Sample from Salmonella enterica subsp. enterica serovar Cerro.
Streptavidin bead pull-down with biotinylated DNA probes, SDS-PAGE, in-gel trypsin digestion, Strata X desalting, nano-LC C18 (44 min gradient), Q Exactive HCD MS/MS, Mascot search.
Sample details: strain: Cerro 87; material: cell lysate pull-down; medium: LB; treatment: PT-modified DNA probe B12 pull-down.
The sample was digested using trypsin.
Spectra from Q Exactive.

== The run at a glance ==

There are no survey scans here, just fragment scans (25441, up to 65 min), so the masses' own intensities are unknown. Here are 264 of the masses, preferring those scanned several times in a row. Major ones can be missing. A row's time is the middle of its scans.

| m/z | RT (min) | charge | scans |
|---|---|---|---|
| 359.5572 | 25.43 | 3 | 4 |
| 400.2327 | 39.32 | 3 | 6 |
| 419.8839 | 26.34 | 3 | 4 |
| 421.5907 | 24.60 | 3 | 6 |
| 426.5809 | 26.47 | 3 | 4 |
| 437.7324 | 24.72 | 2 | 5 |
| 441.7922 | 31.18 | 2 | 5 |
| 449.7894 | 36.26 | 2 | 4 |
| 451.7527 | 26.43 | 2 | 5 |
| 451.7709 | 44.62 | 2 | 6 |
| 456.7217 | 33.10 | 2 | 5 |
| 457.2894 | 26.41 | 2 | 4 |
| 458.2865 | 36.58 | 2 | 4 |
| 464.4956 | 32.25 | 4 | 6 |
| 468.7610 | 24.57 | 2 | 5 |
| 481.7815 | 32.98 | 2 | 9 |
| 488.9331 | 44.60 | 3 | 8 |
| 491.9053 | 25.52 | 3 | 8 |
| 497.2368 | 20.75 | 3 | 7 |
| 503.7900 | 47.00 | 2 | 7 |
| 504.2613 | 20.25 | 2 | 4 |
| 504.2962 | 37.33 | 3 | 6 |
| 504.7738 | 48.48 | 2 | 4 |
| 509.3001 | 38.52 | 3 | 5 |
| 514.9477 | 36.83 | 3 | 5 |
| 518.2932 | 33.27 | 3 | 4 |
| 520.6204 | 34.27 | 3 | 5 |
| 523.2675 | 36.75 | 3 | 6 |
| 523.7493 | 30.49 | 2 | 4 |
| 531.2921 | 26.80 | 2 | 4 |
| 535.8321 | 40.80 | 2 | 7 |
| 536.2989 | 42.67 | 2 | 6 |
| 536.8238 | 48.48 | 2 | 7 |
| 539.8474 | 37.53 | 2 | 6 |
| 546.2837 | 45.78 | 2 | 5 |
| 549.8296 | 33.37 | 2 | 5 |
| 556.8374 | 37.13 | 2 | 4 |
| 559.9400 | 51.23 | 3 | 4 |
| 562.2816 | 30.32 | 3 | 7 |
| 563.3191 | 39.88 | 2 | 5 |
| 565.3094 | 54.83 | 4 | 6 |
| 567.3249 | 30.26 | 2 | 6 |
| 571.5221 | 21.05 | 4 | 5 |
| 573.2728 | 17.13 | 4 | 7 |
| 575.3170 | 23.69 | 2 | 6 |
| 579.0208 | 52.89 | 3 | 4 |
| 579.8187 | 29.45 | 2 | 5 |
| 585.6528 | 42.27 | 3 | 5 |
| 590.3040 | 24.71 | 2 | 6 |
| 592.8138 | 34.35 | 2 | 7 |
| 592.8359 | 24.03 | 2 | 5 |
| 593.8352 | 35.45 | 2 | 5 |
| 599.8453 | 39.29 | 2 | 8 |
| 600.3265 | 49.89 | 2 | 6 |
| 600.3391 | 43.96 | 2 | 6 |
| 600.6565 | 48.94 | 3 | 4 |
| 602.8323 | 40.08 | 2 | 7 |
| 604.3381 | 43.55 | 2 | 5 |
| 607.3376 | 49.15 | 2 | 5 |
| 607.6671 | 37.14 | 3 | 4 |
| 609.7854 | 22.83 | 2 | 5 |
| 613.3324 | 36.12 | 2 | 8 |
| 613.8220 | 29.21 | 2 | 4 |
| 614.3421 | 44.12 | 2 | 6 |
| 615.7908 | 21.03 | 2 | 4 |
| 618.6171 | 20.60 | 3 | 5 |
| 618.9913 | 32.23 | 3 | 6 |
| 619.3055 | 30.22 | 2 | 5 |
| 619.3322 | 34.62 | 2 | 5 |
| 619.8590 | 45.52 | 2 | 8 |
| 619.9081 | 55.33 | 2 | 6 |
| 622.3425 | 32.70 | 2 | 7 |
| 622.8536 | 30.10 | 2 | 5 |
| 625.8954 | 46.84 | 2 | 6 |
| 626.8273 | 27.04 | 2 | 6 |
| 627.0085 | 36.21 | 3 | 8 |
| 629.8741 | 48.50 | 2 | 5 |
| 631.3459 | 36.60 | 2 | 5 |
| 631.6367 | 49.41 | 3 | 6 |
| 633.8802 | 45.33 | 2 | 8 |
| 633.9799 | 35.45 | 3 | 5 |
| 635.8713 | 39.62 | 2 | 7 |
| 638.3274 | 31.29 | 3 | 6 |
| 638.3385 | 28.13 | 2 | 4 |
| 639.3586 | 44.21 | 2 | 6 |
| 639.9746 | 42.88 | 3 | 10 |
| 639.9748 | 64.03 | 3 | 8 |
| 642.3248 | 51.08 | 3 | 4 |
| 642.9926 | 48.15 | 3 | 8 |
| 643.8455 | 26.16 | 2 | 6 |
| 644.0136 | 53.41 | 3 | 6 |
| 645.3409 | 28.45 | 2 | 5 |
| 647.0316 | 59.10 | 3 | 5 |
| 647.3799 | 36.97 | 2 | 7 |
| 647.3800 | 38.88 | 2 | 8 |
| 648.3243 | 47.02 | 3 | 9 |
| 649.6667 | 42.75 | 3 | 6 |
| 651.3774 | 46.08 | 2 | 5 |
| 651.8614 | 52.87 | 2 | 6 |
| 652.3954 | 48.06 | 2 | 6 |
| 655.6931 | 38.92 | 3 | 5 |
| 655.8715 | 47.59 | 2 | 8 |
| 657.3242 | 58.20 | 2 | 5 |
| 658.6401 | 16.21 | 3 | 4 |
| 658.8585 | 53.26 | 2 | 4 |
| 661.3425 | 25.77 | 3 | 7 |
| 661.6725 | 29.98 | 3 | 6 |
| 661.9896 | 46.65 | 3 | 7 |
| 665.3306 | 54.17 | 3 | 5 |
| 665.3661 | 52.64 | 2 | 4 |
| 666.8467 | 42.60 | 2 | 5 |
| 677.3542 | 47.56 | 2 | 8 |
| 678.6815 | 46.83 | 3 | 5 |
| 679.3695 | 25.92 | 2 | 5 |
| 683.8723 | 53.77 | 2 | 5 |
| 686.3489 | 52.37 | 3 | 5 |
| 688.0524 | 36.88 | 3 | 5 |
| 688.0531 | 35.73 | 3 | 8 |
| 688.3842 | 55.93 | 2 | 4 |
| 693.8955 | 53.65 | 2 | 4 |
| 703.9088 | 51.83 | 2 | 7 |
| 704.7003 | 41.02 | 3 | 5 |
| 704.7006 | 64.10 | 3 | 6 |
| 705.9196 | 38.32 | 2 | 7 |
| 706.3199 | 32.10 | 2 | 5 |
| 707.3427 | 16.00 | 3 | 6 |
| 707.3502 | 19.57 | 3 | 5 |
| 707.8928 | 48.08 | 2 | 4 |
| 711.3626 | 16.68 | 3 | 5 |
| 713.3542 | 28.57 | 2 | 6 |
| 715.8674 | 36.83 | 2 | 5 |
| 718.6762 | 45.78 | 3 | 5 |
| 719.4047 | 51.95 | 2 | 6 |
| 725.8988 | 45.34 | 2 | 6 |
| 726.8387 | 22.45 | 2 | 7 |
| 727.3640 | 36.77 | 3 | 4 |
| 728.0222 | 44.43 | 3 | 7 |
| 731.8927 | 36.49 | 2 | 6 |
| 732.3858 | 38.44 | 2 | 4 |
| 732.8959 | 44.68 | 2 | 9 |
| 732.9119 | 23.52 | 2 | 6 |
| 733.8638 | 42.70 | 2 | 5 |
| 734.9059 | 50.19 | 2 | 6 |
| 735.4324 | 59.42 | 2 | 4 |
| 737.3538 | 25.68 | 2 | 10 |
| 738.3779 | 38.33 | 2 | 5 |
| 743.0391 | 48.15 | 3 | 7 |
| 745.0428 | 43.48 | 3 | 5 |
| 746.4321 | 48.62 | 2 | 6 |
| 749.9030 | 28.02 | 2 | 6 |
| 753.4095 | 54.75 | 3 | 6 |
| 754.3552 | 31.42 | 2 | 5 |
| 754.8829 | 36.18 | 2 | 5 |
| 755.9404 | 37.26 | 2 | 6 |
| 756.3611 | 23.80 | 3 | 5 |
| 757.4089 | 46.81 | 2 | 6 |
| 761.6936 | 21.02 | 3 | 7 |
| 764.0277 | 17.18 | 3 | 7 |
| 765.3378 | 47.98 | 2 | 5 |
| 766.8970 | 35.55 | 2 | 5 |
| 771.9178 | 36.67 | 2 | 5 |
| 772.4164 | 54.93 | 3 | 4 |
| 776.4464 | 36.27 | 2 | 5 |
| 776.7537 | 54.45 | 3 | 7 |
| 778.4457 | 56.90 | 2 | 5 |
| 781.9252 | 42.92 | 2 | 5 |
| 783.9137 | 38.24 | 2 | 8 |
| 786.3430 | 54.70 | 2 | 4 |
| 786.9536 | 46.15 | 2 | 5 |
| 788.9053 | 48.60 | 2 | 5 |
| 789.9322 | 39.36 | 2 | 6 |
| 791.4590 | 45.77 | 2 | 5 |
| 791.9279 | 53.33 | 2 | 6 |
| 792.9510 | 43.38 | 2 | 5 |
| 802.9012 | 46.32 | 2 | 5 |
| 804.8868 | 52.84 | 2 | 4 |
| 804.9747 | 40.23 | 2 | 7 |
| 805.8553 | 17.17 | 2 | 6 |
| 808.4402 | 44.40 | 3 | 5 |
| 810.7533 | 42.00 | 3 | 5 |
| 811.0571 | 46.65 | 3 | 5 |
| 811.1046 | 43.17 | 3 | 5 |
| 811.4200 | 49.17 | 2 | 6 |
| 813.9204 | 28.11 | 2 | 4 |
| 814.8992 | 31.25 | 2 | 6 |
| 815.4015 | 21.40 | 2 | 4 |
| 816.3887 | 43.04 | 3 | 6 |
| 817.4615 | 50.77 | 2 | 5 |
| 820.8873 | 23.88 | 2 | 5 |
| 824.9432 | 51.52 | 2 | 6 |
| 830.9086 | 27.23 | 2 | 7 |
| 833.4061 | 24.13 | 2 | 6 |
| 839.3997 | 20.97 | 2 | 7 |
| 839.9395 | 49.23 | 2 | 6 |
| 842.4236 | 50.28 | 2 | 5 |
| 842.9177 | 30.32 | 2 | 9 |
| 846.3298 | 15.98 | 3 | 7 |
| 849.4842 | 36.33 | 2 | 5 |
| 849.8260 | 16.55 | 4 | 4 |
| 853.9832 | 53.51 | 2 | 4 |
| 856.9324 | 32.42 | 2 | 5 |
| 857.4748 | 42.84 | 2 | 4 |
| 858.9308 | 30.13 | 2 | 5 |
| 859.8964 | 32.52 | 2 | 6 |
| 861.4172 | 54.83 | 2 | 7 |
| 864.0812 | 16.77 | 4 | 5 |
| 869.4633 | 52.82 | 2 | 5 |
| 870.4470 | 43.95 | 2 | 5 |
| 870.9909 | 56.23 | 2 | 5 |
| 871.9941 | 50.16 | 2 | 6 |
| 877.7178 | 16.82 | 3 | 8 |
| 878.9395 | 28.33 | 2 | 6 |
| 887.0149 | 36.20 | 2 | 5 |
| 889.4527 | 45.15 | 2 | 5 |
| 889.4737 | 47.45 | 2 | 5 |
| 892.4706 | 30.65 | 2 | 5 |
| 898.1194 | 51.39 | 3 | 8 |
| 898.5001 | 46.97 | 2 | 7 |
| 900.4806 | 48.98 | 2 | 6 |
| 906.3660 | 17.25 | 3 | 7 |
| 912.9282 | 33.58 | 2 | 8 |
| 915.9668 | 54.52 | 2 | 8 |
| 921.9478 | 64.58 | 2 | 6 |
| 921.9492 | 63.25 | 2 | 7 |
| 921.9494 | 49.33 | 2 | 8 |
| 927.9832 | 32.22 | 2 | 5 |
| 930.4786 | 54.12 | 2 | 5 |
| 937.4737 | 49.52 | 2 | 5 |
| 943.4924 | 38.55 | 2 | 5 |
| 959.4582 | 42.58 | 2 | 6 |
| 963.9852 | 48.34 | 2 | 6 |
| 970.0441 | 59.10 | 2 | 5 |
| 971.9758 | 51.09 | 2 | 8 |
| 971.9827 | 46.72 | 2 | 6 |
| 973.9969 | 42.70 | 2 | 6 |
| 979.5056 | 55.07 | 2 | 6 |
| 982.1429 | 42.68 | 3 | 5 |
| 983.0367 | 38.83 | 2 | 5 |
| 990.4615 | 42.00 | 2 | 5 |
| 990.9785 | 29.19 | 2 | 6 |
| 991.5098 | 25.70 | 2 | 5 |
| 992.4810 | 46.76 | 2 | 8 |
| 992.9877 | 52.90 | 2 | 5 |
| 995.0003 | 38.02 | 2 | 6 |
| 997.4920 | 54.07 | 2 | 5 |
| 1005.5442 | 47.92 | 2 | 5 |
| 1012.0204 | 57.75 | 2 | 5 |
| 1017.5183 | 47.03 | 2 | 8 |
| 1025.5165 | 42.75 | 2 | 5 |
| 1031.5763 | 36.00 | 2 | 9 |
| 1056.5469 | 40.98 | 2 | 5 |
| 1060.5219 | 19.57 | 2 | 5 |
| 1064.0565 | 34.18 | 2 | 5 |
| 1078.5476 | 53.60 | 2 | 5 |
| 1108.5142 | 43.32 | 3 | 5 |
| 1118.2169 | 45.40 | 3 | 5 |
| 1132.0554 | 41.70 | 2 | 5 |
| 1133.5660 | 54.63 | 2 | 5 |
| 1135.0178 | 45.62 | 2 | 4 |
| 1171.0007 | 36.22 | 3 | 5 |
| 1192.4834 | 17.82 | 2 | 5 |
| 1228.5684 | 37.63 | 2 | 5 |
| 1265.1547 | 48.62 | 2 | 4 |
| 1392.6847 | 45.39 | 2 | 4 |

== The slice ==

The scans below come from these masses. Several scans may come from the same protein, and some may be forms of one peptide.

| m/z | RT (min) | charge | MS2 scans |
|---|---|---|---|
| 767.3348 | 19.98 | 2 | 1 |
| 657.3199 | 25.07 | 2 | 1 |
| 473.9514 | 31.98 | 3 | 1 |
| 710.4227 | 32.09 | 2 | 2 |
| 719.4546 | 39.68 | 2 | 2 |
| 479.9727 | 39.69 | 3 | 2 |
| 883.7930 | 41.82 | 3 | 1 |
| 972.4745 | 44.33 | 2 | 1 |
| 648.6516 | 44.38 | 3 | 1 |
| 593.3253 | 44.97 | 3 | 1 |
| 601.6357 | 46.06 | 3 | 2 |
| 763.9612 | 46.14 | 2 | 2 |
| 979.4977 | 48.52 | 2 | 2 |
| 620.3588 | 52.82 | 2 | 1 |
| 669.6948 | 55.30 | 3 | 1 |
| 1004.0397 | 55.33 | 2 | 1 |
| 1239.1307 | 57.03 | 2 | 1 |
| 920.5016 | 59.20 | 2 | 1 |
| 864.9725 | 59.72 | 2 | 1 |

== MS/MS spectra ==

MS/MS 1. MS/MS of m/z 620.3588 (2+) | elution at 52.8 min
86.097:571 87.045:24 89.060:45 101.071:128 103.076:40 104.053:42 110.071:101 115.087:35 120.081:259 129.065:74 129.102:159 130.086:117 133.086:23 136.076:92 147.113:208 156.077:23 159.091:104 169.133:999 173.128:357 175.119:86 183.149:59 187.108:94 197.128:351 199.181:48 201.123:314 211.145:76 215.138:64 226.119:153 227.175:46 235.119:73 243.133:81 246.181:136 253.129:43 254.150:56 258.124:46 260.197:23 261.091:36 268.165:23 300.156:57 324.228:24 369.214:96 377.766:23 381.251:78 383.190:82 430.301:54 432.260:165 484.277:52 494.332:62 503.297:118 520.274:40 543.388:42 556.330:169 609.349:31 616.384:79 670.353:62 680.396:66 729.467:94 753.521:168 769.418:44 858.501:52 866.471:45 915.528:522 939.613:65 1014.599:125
Sequence: GAPVGELLAWVK, probability 0.99
What each peak is:
Imm-L/I	86.10
a2	101.07
b2	129.07
y1-H2O	129.10
y1-NH3	130.09
y1	147.11
Imm-W	159.09
b3	226.12
y2	246.18
int(PVG)	254.15
int(APV)	268.17
int(GEL)	300.16
int(PVGE)	383.19
y3	432.26
y4	503.30
y10++	556.33
y5	616.38
y6	729.47
y7	858.50
y8	915.53
y9	1014.60

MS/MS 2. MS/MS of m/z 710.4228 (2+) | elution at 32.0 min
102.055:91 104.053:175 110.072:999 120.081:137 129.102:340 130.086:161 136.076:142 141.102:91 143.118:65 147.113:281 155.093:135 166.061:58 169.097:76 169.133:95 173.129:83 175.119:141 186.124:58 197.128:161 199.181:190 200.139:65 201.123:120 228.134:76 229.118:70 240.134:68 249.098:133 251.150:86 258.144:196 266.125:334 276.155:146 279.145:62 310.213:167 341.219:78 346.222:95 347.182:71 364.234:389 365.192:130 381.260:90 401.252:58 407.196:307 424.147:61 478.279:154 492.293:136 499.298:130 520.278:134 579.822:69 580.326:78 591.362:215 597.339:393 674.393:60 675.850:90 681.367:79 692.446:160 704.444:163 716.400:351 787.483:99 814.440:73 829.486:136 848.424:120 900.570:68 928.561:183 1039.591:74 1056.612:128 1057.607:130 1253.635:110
Sequence: IIHQVLPVIMEK, probability 0.99
What each peak is:
Imm-E	102.06
Imm-M	104.05
Imm-H	110.07
y1-H2O	129.10
y1-NH3	130.09
y1	147.11
int(PV-CO)	169.13
int(PV)	197.13
a2	199.18
int(QV-CO)	200.14
int(QV)	228.13
int(IH)	251.15
y2-H2O	258.14
int(HQ)	266.13
y2	276.16
int(VLP)	310.21
int(QVL)	341.22
b3-H2O	346.22
b3	364.23
int(HQV)	365.19
b7++	401.25
y3	407.20
int(IHQV)	478.28
b4	492.29
y4	520.28
b5	591.36
y10++	597.34
b6	704.44
y6	716.40
y7	829.49
b8	900.57
y8	928.56
y9-NH3	1039.59
y9	1056.61
y9 M+1	1057.61

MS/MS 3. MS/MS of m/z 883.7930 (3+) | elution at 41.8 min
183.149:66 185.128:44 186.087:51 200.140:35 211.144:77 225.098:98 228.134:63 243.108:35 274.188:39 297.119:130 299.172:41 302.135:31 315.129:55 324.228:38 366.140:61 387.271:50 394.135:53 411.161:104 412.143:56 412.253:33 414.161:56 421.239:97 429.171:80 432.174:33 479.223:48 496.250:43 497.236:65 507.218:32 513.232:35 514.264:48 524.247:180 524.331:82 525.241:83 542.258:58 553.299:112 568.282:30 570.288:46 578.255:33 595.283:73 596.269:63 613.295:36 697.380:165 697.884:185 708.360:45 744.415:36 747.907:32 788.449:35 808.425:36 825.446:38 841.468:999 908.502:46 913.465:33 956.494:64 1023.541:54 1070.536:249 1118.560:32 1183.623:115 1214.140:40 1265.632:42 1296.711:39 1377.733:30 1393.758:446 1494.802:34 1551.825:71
Sequence: EGQNIALVSDAGTPLINDPGYHLVR, probability 0.99
What each peak is:
int(PL-CO)	183.15
int(IA)	185.13
int(GQ)	186.09
int(NI-CO)	200.14
int(PL)	211.14
int(NI)	228.13
int(QN)	243.11
y2	274.19
b3-H2O	297.12
int(NIA)	299.17
int(VSD)	302.14
b3	315.13
int(PLI)	324.23
y3	387.27
b4-H2O	411.16
b4-NH3	412.14
int(NIAL)	412.25
y7++	421.24
b4	429.17
a5	514.26
b5-H2O	524.25
y4	524.33
b5	542.26
int(PLIND)	553.30
b6-H2O	595.28
b6-NH3	596.27
b6	613.30
y12++	697.38
y12++ M+1	697.88
b7-H2O	708.36
y6	744.42
y13++	747.91
b8-NH3	808.43
b8	825.45
y7	841.47
y8	956.49
y9	1070.54
y10	1183.62
y11	1296.71
y12	1393.76
y13	1494.80
y14	1551.83

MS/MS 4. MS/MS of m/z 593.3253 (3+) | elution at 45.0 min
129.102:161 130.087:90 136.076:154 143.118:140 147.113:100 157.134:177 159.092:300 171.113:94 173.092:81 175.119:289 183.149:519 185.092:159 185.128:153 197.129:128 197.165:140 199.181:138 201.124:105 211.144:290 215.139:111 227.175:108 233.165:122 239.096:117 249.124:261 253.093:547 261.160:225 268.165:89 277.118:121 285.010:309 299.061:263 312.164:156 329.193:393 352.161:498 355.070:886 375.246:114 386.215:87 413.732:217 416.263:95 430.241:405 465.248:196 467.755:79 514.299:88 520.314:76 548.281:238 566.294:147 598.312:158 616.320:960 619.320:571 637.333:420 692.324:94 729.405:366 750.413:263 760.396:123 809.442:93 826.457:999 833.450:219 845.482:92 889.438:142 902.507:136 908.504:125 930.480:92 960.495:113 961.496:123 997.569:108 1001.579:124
Sequence: DHVLTALTTPLWTPGR, probability 0.99
What each peak is:
int(AL-CO)	157.13
Imm-W	159.09
int(TA)	173.09
y1	175.12
int(PL-CO)	183.15
int(AL)	185.13
int(LT-H2O)	197.13
int(PL)	211.14
int(LT)	215.14
b2	253.09
y3-NH3	312.16
y3	329.19
b3	352.16
y7++	413.73
y4	430.24
b4	465.25
b9-H2O++	467.76
b5-H2O	548.28
b5	566.29
y5-H2O	598.31
y5	616.32
b6-H2O	619.32
b6	637.33
y6	729.41
b7	750.41
y7	826.46
b8-H2O	833.45

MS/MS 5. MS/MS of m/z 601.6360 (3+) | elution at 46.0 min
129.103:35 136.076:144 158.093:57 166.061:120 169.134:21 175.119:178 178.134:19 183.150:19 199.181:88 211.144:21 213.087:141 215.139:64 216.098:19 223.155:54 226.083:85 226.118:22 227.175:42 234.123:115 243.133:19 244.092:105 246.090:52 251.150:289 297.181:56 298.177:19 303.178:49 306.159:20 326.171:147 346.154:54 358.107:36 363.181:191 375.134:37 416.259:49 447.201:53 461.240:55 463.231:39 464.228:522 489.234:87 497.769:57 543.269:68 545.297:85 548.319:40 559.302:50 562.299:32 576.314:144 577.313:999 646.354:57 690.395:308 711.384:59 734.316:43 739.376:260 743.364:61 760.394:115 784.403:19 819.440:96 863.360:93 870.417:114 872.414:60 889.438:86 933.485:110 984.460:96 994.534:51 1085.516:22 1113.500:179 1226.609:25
Sequence: IHPDIYMNEILTGMR, probability 0.99
What each peak is:
Imm-Y	136.08
y1-NH3	158.09
y1	175.12
int(IL-CO)	199.18
int(PD)	213.09
int(LT)	215.14
int(NE-CO)	216.10
a2	223.16
int(NE-H2O)	226.08
int(IL)	227.18
int(EI)	243.13
int(NE)	244.09
int(MN)	246.09
b2	251.15
y2	306.16
int(PDI)	326.17
y3-NH3	346.15
y3	363.18
int(MNE)	375.13
y4-NH3	447.20
b4	463.23
y4	464.23
int(PDIY)	489.23
a5	548.32
y5-H2O	559.30
b5	576.31
y5	577.31
y6	690.40
a6	711.38
int(PDIYMN)	734.32
b6	739.38
y7	819.44
b7	870.42
y8	933.49
b8	984.46
b9	1113.50

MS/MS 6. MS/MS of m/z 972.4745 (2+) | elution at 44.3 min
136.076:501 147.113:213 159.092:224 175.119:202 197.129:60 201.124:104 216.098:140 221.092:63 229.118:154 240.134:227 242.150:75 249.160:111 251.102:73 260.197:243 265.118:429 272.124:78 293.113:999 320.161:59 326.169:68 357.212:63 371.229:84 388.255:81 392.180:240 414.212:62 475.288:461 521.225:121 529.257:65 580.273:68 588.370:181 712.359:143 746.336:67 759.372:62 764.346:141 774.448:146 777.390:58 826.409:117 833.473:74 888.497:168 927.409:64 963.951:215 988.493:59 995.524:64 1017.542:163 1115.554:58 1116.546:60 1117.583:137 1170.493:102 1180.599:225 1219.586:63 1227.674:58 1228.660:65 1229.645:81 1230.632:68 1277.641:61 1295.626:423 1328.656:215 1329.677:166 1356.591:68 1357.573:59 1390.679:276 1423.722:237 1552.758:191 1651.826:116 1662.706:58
Sequence: YEVEKDYENWLSQLK, probability 0.99
What each peak is:
Imm-Y	136.08
y1	147.11
Imm-W	159.09
int(LS)	201.12
int(SQ)	216.10
int(EV)	229.12
int(QL)	242.15
y2	260.20
a2	265.12
b2	293.11
int(VEK)	357.21
y3-NH3	371.23
y3	388.26
b3	392.18
int(NWL)	414.21
y4	475.29
b4	521.23
y5	588.37
y11++	712.36
b6-H2O	746.34
b6	764.35
y6	774.45
y7	888.50
b7	927.41
precursor-NH3++	963.95
y8	1017.54
b9	1170.49
y9	1180.60
y10	1295.63
y11	1423.72
y12	1552.76
y13	1651.83

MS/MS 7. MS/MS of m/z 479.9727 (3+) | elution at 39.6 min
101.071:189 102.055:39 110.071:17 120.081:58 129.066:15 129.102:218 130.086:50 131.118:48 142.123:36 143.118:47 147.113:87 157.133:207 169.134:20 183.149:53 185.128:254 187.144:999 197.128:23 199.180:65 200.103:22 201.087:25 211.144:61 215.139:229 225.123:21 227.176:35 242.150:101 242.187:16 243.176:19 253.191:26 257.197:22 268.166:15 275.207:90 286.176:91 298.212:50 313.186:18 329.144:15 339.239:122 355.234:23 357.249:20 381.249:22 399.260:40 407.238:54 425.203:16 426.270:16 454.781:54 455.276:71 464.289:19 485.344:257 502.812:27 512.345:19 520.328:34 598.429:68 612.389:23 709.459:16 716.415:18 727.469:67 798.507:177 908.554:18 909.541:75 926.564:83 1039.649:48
Sequence: TLALLQAELPLKK, probability 0.99
What each peak is:
Imm-Q	101.07
Imm-E	102.06
y1-H2O	129.10
y1-NH3	130.09
y1	147.11
int(LA-CO)	157.13
int(LP-CO)	183.15
int(LA)	185.13
a2	187.14
b2-H2O	197.13
int(LL-CO)	199.18
int(QA)	200.10
int(AE)	201.09
int(LP)	211.14
b2	215.14
int(LL)	227.18
int(LQ)	242.15
int(LK)	242.19
y4++	243.18
y2-H2O	257.20
b3-H2O	268.17
y2	275.21
b3	286.18
int(LAL)	298.21
int(LQA)	313.19
int(QAE)	329.14
int(PLK)	339.24
y6-H2O++	355.23
b4-H2O	381.25
b4	399.26
int(ALLQ)	426.27
y8-H2O++	454.78
y8-NH3++	455.28
y4	485.34
b5	512.35
y9++	520.33
y5	598.43
y11++	612.39
y6-H2O	709.46
y6	727.47
y7	798.51
y8-H2O	908.55
y8-NH3	909.54
y8	926.56
y9	1039.65

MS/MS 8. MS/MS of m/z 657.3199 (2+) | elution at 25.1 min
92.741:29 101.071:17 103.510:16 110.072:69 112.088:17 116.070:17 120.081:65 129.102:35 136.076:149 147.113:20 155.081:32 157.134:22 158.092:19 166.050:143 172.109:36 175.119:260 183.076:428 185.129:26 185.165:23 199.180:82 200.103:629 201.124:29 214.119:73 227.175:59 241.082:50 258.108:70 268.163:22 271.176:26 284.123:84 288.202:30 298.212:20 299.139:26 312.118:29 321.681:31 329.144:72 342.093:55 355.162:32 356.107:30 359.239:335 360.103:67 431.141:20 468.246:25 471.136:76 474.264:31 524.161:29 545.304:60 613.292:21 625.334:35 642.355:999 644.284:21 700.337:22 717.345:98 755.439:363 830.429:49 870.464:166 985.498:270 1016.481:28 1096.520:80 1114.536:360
Sequence: AQEDDLPADALR, probability 0.99
What each peak is:
Imm-Q	101.07
Imm-R-NH3	112.09
int(AL-CO)	157.13
y1-NH3	158.09
a2	172.11
y1	175.12
b2-NH3	183.08
int(AL)	185.13
b2	200.10
int(QE)	258.11
y2-NH3	271.18
int(PAD)	284.12
y2	288.20
b3-NH3	312.12
y6++	321.68
b3	329.14
int(EDD-H2O)	342.09
int(PADA)	355.16
y3	359.24
int(EDD)	360.10
int(PADAL)	468.25
y4	474.26
y5	545.30
y11-NH3++	613.29
y6-NH3	625.33
y6	642.36
y7	755.44
y8	870.46
y9	985.50
y10-H2O	1096.52
y10	1114.54

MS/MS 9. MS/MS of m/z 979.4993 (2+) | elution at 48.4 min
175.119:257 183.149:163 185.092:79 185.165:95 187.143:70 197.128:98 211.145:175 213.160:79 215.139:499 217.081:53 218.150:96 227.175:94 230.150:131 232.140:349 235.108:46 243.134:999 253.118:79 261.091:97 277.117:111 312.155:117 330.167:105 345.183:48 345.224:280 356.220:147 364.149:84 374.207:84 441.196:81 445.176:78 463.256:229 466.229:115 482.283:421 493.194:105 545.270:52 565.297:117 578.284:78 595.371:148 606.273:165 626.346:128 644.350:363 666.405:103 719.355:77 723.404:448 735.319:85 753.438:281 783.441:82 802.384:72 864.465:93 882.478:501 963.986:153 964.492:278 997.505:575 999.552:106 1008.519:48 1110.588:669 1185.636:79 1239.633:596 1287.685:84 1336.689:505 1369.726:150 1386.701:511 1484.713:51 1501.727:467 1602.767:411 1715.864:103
Sequence: LEITDFELDESALHIGR, probability 0.99
What each peak is:
y1	175.12
a2	215.14
int(TD)	217.08
y2	232.14
b2	243.13
int(FE)	277.12
int(ITD-H2O)	312.16
int(ITD)	330.17
y3	345.22
b3	356.22
int(TDF)	364.15
y4	482.28
int(TDFE)	493.19
y5	595.37
y6	666.41
b6	719.36
y7	753.44
y8-H2O	864.47
y8	882.48
y9	997.51
y10	1110.59
y11	1239.63
y12	1386.70
y13-NH3	1484.71
y13	1501.73
y14	1602.77
y15	1715.86

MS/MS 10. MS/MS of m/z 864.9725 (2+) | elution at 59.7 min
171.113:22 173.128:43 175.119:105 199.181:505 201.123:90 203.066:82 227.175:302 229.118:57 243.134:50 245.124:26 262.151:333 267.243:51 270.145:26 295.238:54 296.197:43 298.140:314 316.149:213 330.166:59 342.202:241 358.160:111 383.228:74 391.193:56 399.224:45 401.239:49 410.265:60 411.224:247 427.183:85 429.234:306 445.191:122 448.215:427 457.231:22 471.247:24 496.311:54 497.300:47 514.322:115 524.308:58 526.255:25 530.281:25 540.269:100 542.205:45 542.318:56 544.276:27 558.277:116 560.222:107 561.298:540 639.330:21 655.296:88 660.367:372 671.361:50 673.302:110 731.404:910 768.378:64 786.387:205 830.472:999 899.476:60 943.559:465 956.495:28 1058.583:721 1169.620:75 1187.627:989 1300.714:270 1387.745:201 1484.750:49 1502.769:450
Sequence: LLDSLEDIVAVLGESR, probability 0.99
What each peak is:
int(VA)	171.11
int(SL-CO)	173.13
y1	175.12
a2	199.18
int(SL)	201.12
int(DS)	203.07
b2	227.18
int(LD)	229.12
int(LE)	243.13
y2-NH3	245.12
y2	262.15
int(LDS-H2O)	298.14
int(LDS)	316.15
int(SLE)	330.17
b3	342.20
int(LED)	358.16
y3	391.19
int(DIVA)	399.22
a4	401.24
b4-H2O	411.22
b4	429.23
int(DSLE)	445.19
y4	448.22
int(EDIV)	457.23
int(LEDI)	471.25
a5	514.32
b5-H2O	524.31
b5	542.32
y5-NH3	544.28
y5	561.30
y6	660.37
b6	671.36
y7	731.40
b7-H2O	768.38
b7	786.39
y8	830.47
b8	899.48
y9	943.56
y10	1058.58
y11-H2O	1169.62
y11	1187.63
y12	1300.71
y13	1387.75
y14-H2O	1484.75
y14	1502.77

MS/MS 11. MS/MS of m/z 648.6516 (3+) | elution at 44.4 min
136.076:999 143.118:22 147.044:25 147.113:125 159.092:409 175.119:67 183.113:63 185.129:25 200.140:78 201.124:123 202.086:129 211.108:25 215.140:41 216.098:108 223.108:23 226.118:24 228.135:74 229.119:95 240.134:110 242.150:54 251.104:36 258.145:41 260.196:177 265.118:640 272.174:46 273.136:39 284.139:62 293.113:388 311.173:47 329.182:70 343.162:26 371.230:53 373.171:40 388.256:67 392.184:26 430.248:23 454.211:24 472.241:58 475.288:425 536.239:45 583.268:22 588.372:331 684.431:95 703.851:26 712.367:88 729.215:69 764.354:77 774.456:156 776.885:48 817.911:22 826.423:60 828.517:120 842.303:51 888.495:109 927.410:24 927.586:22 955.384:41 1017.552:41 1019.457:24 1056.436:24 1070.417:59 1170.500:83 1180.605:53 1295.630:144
The same neutral mass as scan 6, in a different charge state and at about the same time. Recurring here: scan 6's y3, y4, y5, y6, y7, y9, y10 and y11++.
Sequence: YEVEKDYENWLSQLK, probability 0.99
What each peak is:
Imm-Y	136.08
y1	147.11
Imm-W	159.09
int(LS-H2O)	183.11
int(LS)	201.12
int(EV-H2O)	211.11
int(SQ)	216.10
int(EV)	229.12
int(EK-H2O)	240.13
int(QL)	242.15
int(EK)	258.15
y2	260.20
a2	265.12
b2	293.11
int(LSQ-H2O)	311.17
int(LSQ)	329.18
y3-NH3	371.23
int(EKD)	373.17
y3	388.26
b3	392.18
int(VEKD)	472.24
y4	475.29
int(EKDY)	536.24
y5	588.37
y11-NH3++	703.85
y11++	712.37
b6	764.35
y6	774.46
y12++	776.89
y13-NH3++	817.91
y13++	826.42
y7	888.50
b7	927.41
b9	1170.50
y9	1180.61
y10	1295.63

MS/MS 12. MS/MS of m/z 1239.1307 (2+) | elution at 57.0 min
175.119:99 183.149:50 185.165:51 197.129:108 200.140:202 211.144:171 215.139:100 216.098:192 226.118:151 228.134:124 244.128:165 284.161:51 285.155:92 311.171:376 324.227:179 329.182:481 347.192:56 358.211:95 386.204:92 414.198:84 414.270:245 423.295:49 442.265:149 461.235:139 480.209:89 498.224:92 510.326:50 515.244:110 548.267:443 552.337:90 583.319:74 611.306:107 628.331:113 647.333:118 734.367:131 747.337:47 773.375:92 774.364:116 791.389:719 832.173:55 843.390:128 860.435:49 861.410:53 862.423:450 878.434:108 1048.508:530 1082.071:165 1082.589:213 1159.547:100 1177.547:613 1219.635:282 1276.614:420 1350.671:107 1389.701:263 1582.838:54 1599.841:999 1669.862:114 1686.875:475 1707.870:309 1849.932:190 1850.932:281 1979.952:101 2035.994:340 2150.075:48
Sequence: ITNIGEYSPLLVEWAGSVSNAEK, probability 0.99
What each peak is:
int(PL-CO)	183.15
b2-H2O	197.13
int(NI-CO)	200.14
int(PL)	211.14
b2	215.14
int(TN)	216.10
int(GSV-H2O)	226.12
int(NI)	228.13
int(GSV)	244.13
int(NIG)	285.16
b3-H2O	311.17
int(PLL)	324.23
b3	329.18
y3	347.19
int(TNIG)	386.20
int(NIGE)	414.20
a4	414.27
int(PLLV)	423.30
b4	442.27
y4	461.24
y5	548.27
int(PLLVE)	552.34
b6-NH3	611.31
b6	628.33
y6	647.33
y7	734.37
b7-H2O	773.38
b7-NH3	774.36
b7	791.39
y9	862.42
y10	1048.51
y11-H2O	1159.55
y11	1177.55
y12	1276.61
y13	1389.70
y15	1599.84
b15	1686.88
y17	1849.93
y17 M+1	1850.93
y19	2035.99

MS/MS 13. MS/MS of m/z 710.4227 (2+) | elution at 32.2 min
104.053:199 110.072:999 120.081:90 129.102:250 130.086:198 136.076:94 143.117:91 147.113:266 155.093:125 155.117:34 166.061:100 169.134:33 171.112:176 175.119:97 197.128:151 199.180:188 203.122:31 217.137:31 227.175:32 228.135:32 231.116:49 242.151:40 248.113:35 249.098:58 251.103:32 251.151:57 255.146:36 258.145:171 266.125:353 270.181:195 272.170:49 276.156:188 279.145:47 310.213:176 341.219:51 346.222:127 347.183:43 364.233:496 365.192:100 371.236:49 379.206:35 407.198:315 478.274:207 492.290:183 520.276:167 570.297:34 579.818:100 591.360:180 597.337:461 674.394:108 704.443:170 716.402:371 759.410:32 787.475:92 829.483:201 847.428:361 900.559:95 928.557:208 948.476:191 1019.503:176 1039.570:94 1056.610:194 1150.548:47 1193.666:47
Same precursor as scan 2 and at about the same time. Shared peaks include scan 2's y2, y3, y4, y6, y7, y8, y9 and y10++.
Sequence: IIHQVLPVIMEK, probability 0.99
What each peak is:
Imm-M	104.05
Imm-H	110.07
y1-H2O	129.10
y1-NH3	130.09
y1	147.11
int(PV-CO)	169.13
int(PV)	197.13
a2	199.18
b2	227.18
int(QV)	228.14
int(IH)	251.15
y2-H2O	258.15
int(HQ)	266.13
y2	276.16
int(VLP)	310.21
int(QVL)	341.22
b3-H2O	346.22
b3	364.23
int(HQV)	365.19
int(IHQ)	379.21
y3	407.20
int(IHQV)	478.27
b4	492.29
y4	520.28
int(PVIME)	570.30
b5	591.36
y10++	597.34
b6	704.44
y6	716.40
y7	829.48
b8	900.56
y8	928.56
y9-NH3	1039.57
y9	1056.61
y10	1193.67

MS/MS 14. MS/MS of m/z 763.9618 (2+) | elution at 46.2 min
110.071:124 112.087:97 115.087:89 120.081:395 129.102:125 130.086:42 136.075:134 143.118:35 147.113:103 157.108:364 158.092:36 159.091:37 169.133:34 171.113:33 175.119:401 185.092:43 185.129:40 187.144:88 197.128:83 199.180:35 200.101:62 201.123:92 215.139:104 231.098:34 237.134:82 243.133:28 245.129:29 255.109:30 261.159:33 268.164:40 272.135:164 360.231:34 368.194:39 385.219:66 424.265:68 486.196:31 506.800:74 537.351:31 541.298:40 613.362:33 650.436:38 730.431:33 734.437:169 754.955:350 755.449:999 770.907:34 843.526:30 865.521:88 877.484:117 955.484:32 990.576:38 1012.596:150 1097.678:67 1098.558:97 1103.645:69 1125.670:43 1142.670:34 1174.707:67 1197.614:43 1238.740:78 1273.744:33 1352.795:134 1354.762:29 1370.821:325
Sequence: RTLLGSRLDLINR, probability 0.35; else anything else, probability 0.65
What each peak is:
Imm-R-NH3	112.09
int(LG-CO)	143.12
y1-H2O	157.11
y1-NH3	158.09
int(LG)	171.11
y1	175.12
int(TL-CO)	187.14
int(TL-H2O)	197.13
int(TL)	215.14
y2-NH3	272.14
y3-NH3	385.22
b9++	506.80
precursor-H2O++	754.96
precursor-NH3++	755.45
b9	1012.60
a10	1097.68
b10	1125.67
b11	1238.74
b12	1352.80
y12	1370.82

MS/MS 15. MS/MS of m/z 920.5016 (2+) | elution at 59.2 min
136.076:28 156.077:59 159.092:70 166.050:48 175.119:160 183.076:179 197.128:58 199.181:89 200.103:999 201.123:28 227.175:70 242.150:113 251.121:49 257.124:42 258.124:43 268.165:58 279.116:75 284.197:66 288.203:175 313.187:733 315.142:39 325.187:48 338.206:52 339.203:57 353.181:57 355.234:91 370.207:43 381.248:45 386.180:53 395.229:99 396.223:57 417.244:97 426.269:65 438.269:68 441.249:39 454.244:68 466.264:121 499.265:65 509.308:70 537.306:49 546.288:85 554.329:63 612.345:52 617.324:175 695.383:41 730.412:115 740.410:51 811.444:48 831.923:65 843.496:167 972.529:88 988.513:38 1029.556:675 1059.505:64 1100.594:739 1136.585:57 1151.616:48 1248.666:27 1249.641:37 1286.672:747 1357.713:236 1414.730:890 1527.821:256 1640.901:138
Sequence: AQLLGAWAGELLAEELR, probability 0.99
What each peak is:
Imm-W	159.09
y1	175.12
b2-NH3	183.08
int(LL-CO)	199.18
b2	200.10
int(LL)	227.18
int(QL)	242.15
int(AW)	258.12
int(LLG)	284.20
y2	288.20
b3	313.19
int(GAW)	315.14
int(QLL)	355.23
int(GAWA)	386.18
y3	417.24
b4	426.27
b5-NH3	466.26
b6-NH3	537.31
y4	546.29
b6	554.33
y5	617.32
y6	730.41
b7	740.41
b8	811.44
y7	843.50
y8	972.53
y9	1029.56
y10	1100.59
y11	1286.67
y12	1357.71
y13	1414.73
y14	1527.82
y15	1640.90

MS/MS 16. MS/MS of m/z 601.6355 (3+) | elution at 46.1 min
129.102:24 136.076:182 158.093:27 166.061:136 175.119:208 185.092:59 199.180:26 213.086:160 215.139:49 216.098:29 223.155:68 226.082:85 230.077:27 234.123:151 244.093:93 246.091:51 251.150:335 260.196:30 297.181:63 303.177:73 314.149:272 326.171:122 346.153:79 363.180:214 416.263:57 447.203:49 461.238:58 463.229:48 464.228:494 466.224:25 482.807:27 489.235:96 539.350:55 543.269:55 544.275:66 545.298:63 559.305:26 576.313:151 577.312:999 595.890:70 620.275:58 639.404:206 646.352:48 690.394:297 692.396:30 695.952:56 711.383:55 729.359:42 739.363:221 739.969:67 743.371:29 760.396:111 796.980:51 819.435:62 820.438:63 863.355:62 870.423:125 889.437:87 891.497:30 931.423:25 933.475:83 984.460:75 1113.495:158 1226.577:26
Same precursor as scan 5 and at about the same time. The peaks in common include that scan's b9, y1, y3, y4, y5, y6, y7 and y8.
Sequence: IHPDIYMNEILTGMR, probability 0.99
What each peak is:
Imm-Y	136.08
y1-NH3	158.09
y1	175.12
int(PD-CO)	185.09
int(PD)	213.09
int(LT)	215.14
int(NE-CO)	216.10
a2	223.16
int(NE-H2O)	226.08
int(NE)	244.09
int(MN)	246.09
b2	251.15
int(PDI)	326.17
y3-NH3	346.15
y3	363.18
y4-NH3	447.20
b4	463.23
y4	464.23
int(PDIY)	489.24
y5-H2O	559.31
b5	576.31
y5	577.31
int(PDIYM)	620.28
y6	690.39
y7	819.44
y7 M+1	820.44
b7	870.42
y8	933.48
b8	984.46
b9	1113.50
b10	1226.58

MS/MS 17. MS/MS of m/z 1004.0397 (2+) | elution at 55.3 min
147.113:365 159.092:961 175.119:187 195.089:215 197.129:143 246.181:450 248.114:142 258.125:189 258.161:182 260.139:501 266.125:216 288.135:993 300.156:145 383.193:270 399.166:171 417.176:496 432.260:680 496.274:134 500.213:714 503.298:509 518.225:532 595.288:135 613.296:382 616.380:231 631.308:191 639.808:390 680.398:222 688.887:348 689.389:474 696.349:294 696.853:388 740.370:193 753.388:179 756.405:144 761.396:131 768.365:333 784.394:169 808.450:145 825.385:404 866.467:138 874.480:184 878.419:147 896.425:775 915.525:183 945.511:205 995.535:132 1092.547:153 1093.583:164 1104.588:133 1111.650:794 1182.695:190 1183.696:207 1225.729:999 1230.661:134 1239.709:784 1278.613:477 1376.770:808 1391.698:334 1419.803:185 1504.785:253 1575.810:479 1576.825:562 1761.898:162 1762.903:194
Against scan 1, this peptide measures about 767.36 Da heavier. Shared peaks include that scan's y1, y2, y3, y4, y5 and y8. Shifted by that mass: scan 1's b2 to 896.43 (b8 here).
Sequence: TWETIHGAPVGELLAWVK, probability 0.99
What each peak is:
y1	147.11
Imm-W	159.09
int(HG)	195.09
int(PV)	197.13
y2	246.18
int(AW)	258.13
a2	260.14
int(HGA)	266.13
b2	288.14
int(GEL)	300.16
int(PVGE)	383.19
b3-H2O	399.17
b3	417.18
y3	432.26
int(PVGEL)	496.27
b4-H2O	500.21
y4	503.30
b4	518.23
b5-H2O	613.30
y5	616.38
b5	631.31
b12++	639.81
y13++	688.89
y13++ M+1	689.39
b13++	696.35
b13++ M+1	696.85
a6	740.37
b6	768.37
b7	825.39
b8-H2O	878.42
b8	896.43
y8	915.53
b10	1092.55
y10	1111.65
y11	1182.70
y11 M+1	1183.70
y12	1239.71
b12	1278.61
y13	1376.77
b13	1391.70
b14	1504.79
b15	1575.81
b15 M+1	1576.83
b16	1761.90
b16 M+1	1762.90

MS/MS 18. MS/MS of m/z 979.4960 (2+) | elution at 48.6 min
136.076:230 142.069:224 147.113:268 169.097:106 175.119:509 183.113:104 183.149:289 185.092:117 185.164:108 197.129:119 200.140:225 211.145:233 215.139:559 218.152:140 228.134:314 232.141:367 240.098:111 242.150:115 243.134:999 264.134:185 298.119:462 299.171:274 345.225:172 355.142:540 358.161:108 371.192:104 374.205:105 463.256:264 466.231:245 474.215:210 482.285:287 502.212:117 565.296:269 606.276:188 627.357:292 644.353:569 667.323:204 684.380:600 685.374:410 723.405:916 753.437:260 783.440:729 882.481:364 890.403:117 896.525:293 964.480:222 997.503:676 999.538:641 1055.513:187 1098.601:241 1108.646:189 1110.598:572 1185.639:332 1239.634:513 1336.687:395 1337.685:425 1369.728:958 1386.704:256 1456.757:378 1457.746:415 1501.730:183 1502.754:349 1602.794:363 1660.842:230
Same precursor as scan 9 and at about the same time. Recurring here: scan 9's y7, y8, y9, y10, y11, y12, y13 and y14.
Sequence: LEITDFELDESALHIGR, probability 0.99
What each peak is:
y1	175.12
a2	215.14
y2	232.14
b2	243.13
y3	345.23
int(ELD)	358.16
y4	482.29
y7	753.44
y8	882.48
y9	997.50
y10	1110.60
y11	1239.63
y12	1386.70
y13	1501.73
y14	1602.79

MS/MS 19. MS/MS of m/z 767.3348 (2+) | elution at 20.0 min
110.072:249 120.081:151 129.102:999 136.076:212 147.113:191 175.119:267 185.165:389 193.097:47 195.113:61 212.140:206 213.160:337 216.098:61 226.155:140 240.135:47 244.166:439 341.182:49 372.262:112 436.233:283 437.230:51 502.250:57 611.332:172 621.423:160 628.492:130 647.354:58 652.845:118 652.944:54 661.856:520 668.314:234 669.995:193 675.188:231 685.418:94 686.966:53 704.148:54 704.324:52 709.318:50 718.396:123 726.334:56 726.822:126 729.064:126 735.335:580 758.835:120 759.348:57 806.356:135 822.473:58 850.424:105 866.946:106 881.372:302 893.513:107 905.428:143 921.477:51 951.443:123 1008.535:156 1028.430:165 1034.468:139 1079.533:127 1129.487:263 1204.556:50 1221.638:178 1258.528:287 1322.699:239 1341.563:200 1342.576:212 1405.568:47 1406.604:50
Sequence: no reliable match

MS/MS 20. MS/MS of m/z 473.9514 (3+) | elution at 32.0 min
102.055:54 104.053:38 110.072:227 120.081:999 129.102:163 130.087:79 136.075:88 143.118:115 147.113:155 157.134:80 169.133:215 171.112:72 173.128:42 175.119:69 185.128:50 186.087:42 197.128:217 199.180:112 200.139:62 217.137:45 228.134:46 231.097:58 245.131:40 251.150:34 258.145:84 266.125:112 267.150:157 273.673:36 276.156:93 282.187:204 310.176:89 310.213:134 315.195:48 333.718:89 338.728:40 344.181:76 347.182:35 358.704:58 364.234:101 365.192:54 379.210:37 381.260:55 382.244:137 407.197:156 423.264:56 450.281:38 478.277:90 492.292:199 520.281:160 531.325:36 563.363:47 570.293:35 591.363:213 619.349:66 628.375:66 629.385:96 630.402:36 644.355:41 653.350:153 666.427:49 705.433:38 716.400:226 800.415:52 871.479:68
Same neutral mass as scan 2, in a different charge state and at about the same time. The peaks in common include scan 2's b3, b4, b5, y1, y2, y3, y4 and y6.
Sequence: IIHQVLPVIMEK, probability 0.99
What each peak is:
Imm-E	102.06
Imm-M	104.05
Imm-H	110.07
y1-H2O	129.10
y1-NH3	130.09
y1	147.11
a2	199.18
y2-H2O	258.15
y2	276.16
y5++	310.18
int(VLP)	310.21
y6++	358.70
b3	364.23
int(HQV)	365.19
int(IHQ)	379.21
y3	407.20
int(IHQV)	478.28
b4	492.29
y4	520.28
a5	563.36
int(PVIME)	570.29
b5	591.36
y5	619.35
y6	716.40

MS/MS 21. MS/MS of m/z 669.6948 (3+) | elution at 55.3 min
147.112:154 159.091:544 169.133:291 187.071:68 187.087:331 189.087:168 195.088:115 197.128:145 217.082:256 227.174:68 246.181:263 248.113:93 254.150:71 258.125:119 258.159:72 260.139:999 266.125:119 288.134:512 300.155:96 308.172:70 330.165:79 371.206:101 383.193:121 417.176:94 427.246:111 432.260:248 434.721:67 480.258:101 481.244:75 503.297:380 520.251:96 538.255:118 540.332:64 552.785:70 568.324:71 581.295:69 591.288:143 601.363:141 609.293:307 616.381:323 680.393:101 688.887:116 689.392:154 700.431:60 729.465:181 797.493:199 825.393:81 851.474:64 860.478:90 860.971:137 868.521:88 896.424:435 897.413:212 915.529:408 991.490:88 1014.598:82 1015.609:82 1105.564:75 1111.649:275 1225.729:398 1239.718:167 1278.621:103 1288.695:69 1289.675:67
Same neutral mass as scan 17, in a different charge state and at about the same time. Recurring here: scan 17's y2, y3, y4, y5, y8, y10, y12 and y13++.
Sequence: TWETIHGAPVGELLAWVK, probability 0.99
What each peak is:
y1	147.11
Imm-W	159.09
int(PV-CO)	169.13
int(GE)	187.07
int(HG)	195.09
int(PV)	197.13
int(LL)	227.17
y2	246.18
int(PVG)	254.15
int(AW)	258.13
a2	260.14
int(HGA)	266.13
b2	288.13
int(GEL)	300.16
int(IHG)	308.17
int(LAW)	371.21
int(PVGE)	383.19
b3	417.18
y3	432.26
y4	503.30
y5	616.38
y13++	688.89
y13++ M+1	689.39
y6	729.47
b7	825.39
y16-H2O++	851.47
y16++	860.48
b8	896.42
y8	915.53
y9	1014.60
y9 M+1	1015.61
y10	1111.65
y12	1239.72
b12	1278.62

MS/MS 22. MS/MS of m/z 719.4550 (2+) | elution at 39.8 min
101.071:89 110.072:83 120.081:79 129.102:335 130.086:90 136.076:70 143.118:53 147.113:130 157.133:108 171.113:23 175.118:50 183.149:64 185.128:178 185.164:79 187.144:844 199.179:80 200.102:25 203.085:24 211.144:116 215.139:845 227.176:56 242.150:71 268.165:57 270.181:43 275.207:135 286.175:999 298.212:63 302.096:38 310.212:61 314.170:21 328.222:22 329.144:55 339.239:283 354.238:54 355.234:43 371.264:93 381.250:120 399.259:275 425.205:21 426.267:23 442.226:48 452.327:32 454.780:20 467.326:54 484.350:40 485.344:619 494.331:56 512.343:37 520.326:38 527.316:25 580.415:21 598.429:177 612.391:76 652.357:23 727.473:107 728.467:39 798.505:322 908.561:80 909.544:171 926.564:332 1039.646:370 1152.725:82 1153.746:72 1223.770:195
Same neutral mass as scan 7, at another charge and at about the same time. The peaks in common include that scan's y4, y5, y6, y7, y8, y9, y9++ and y11++.
Sequence: TLALLQAELPLKK, probability 0.99
What each peak is:
Imm-Q	101.07
y1-H2O	129.10
y1-NH3	130.09
y1	147.11
int(LA-CO)	157.13
int(LP-CO)	183.15
int(LA)	185.13
a2	187.14
int(LL-CO)	199.18
int(QA)	200.10
int(LP)	211.14
b2	215.14
int(LL)	227.18
int(LQ)	242.15
b3-H2O	268.17
y2	275.21
b3	286.18
int(LAL)	298.21
int(AEL)	314.17
int(QAE)	329.14
int(PLK)	339.24
y6-H2O++	355.23
y3-NH3	371.26
b4-H2O	381.25
b4	399.26
int(ALLQ)	426.27
int(LQAE)	442.23
y8-H2O++	454.78
a5	484.35
y4	485.34
b5-H2O	494.33
b5	512.34
y9++	520.33
y5	598.43
y11++	612.39
y6	727.47
y7	798.51
y8-H2O	908.56
y8-NH3	909.54
y8	926.56
y9	1039.65
y10	1152.73
y11	1223.77

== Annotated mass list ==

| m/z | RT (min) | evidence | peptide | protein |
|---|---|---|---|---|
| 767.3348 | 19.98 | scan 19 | unassigned | - |
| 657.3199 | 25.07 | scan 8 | AQEDDLPADALR | rsmI |
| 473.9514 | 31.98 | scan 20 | IIHQVLPVIMEK | XRE family transcriptional regulator (A0A2T9QB15) |
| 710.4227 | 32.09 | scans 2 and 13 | IIHQVLPVIMEK | XRE family transcriptional regulator (A0A2T9QB15) |
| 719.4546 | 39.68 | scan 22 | TLALLQAELPLKK | rsmI |
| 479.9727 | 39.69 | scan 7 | TLALLQAELPLKK | rsmI |
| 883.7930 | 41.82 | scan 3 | EGQNIALVSDAGTPLINDPGYHLVR | rsmI |
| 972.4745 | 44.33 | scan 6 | YEVEKDYENWLSQLK | XRE family transcriptional regulator (A0A2T9QB15) |
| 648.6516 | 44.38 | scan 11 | YEVEKDYENWLSQLK | XRE family transcriptional regulator (A0A2T9QB15) |
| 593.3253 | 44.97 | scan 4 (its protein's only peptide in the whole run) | DHVLTALTTPLWTPGR | rimJ (rests on one peptide) |
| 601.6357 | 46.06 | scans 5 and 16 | IHPDIYMNEILTGMR | XRE family transcriptional regulator (A0A2T9QB15) |
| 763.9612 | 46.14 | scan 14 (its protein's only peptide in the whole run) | RTLLGSRLDLINR (only a guess) | Inverse autotransporter beta-barrel domain-containing protein (A0A7T8FHG5), if the peptide is right (rests on one peptide) |
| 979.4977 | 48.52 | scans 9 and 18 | LEITDFELDESALHIGR | XRE family transcriptional regulator (A0A2T9QB15) |
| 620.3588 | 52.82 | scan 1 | GAPVGELLAWVK | rsmI |
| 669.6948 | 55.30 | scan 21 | TWETIHGAPVGELLAWVK | rsmI |
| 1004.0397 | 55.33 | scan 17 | TWETIHGAPVGELLAWVK | rsmI |
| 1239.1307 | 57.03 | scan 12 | ITNIGEYSPLLVEWAGSVSNAEK | XRE family transcriptional regulator (A0A2T9QB15) |
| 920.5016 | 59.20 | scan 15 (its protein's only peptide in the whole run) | AQLLGAWAGELLAEELR | mnmE (rests on one peptide) |
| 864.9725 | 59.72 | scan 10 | LLDSLEDIVAVLGESR | rsmI |

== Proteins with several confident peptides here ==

- Scans 1, 3, 7, 8, 10, 17, 21 and 22: 6 peptides of Ribosomal RNA small subunit methyltransferase I (rsmI, A0A2T9QB13). These scans cover residues 83-107, 175-190, 201-218 and 237-261 of its 287 residues.
- Scans 2, 5, 6, 9, 11, 12, 13, 16, 18 and 20: 5 peptides of XRE family transcriptional regulator (A6E75_18265, A0A2T9QB15). These scans cover residues 52-74, 221-235 and 276-319 of its 319 residues.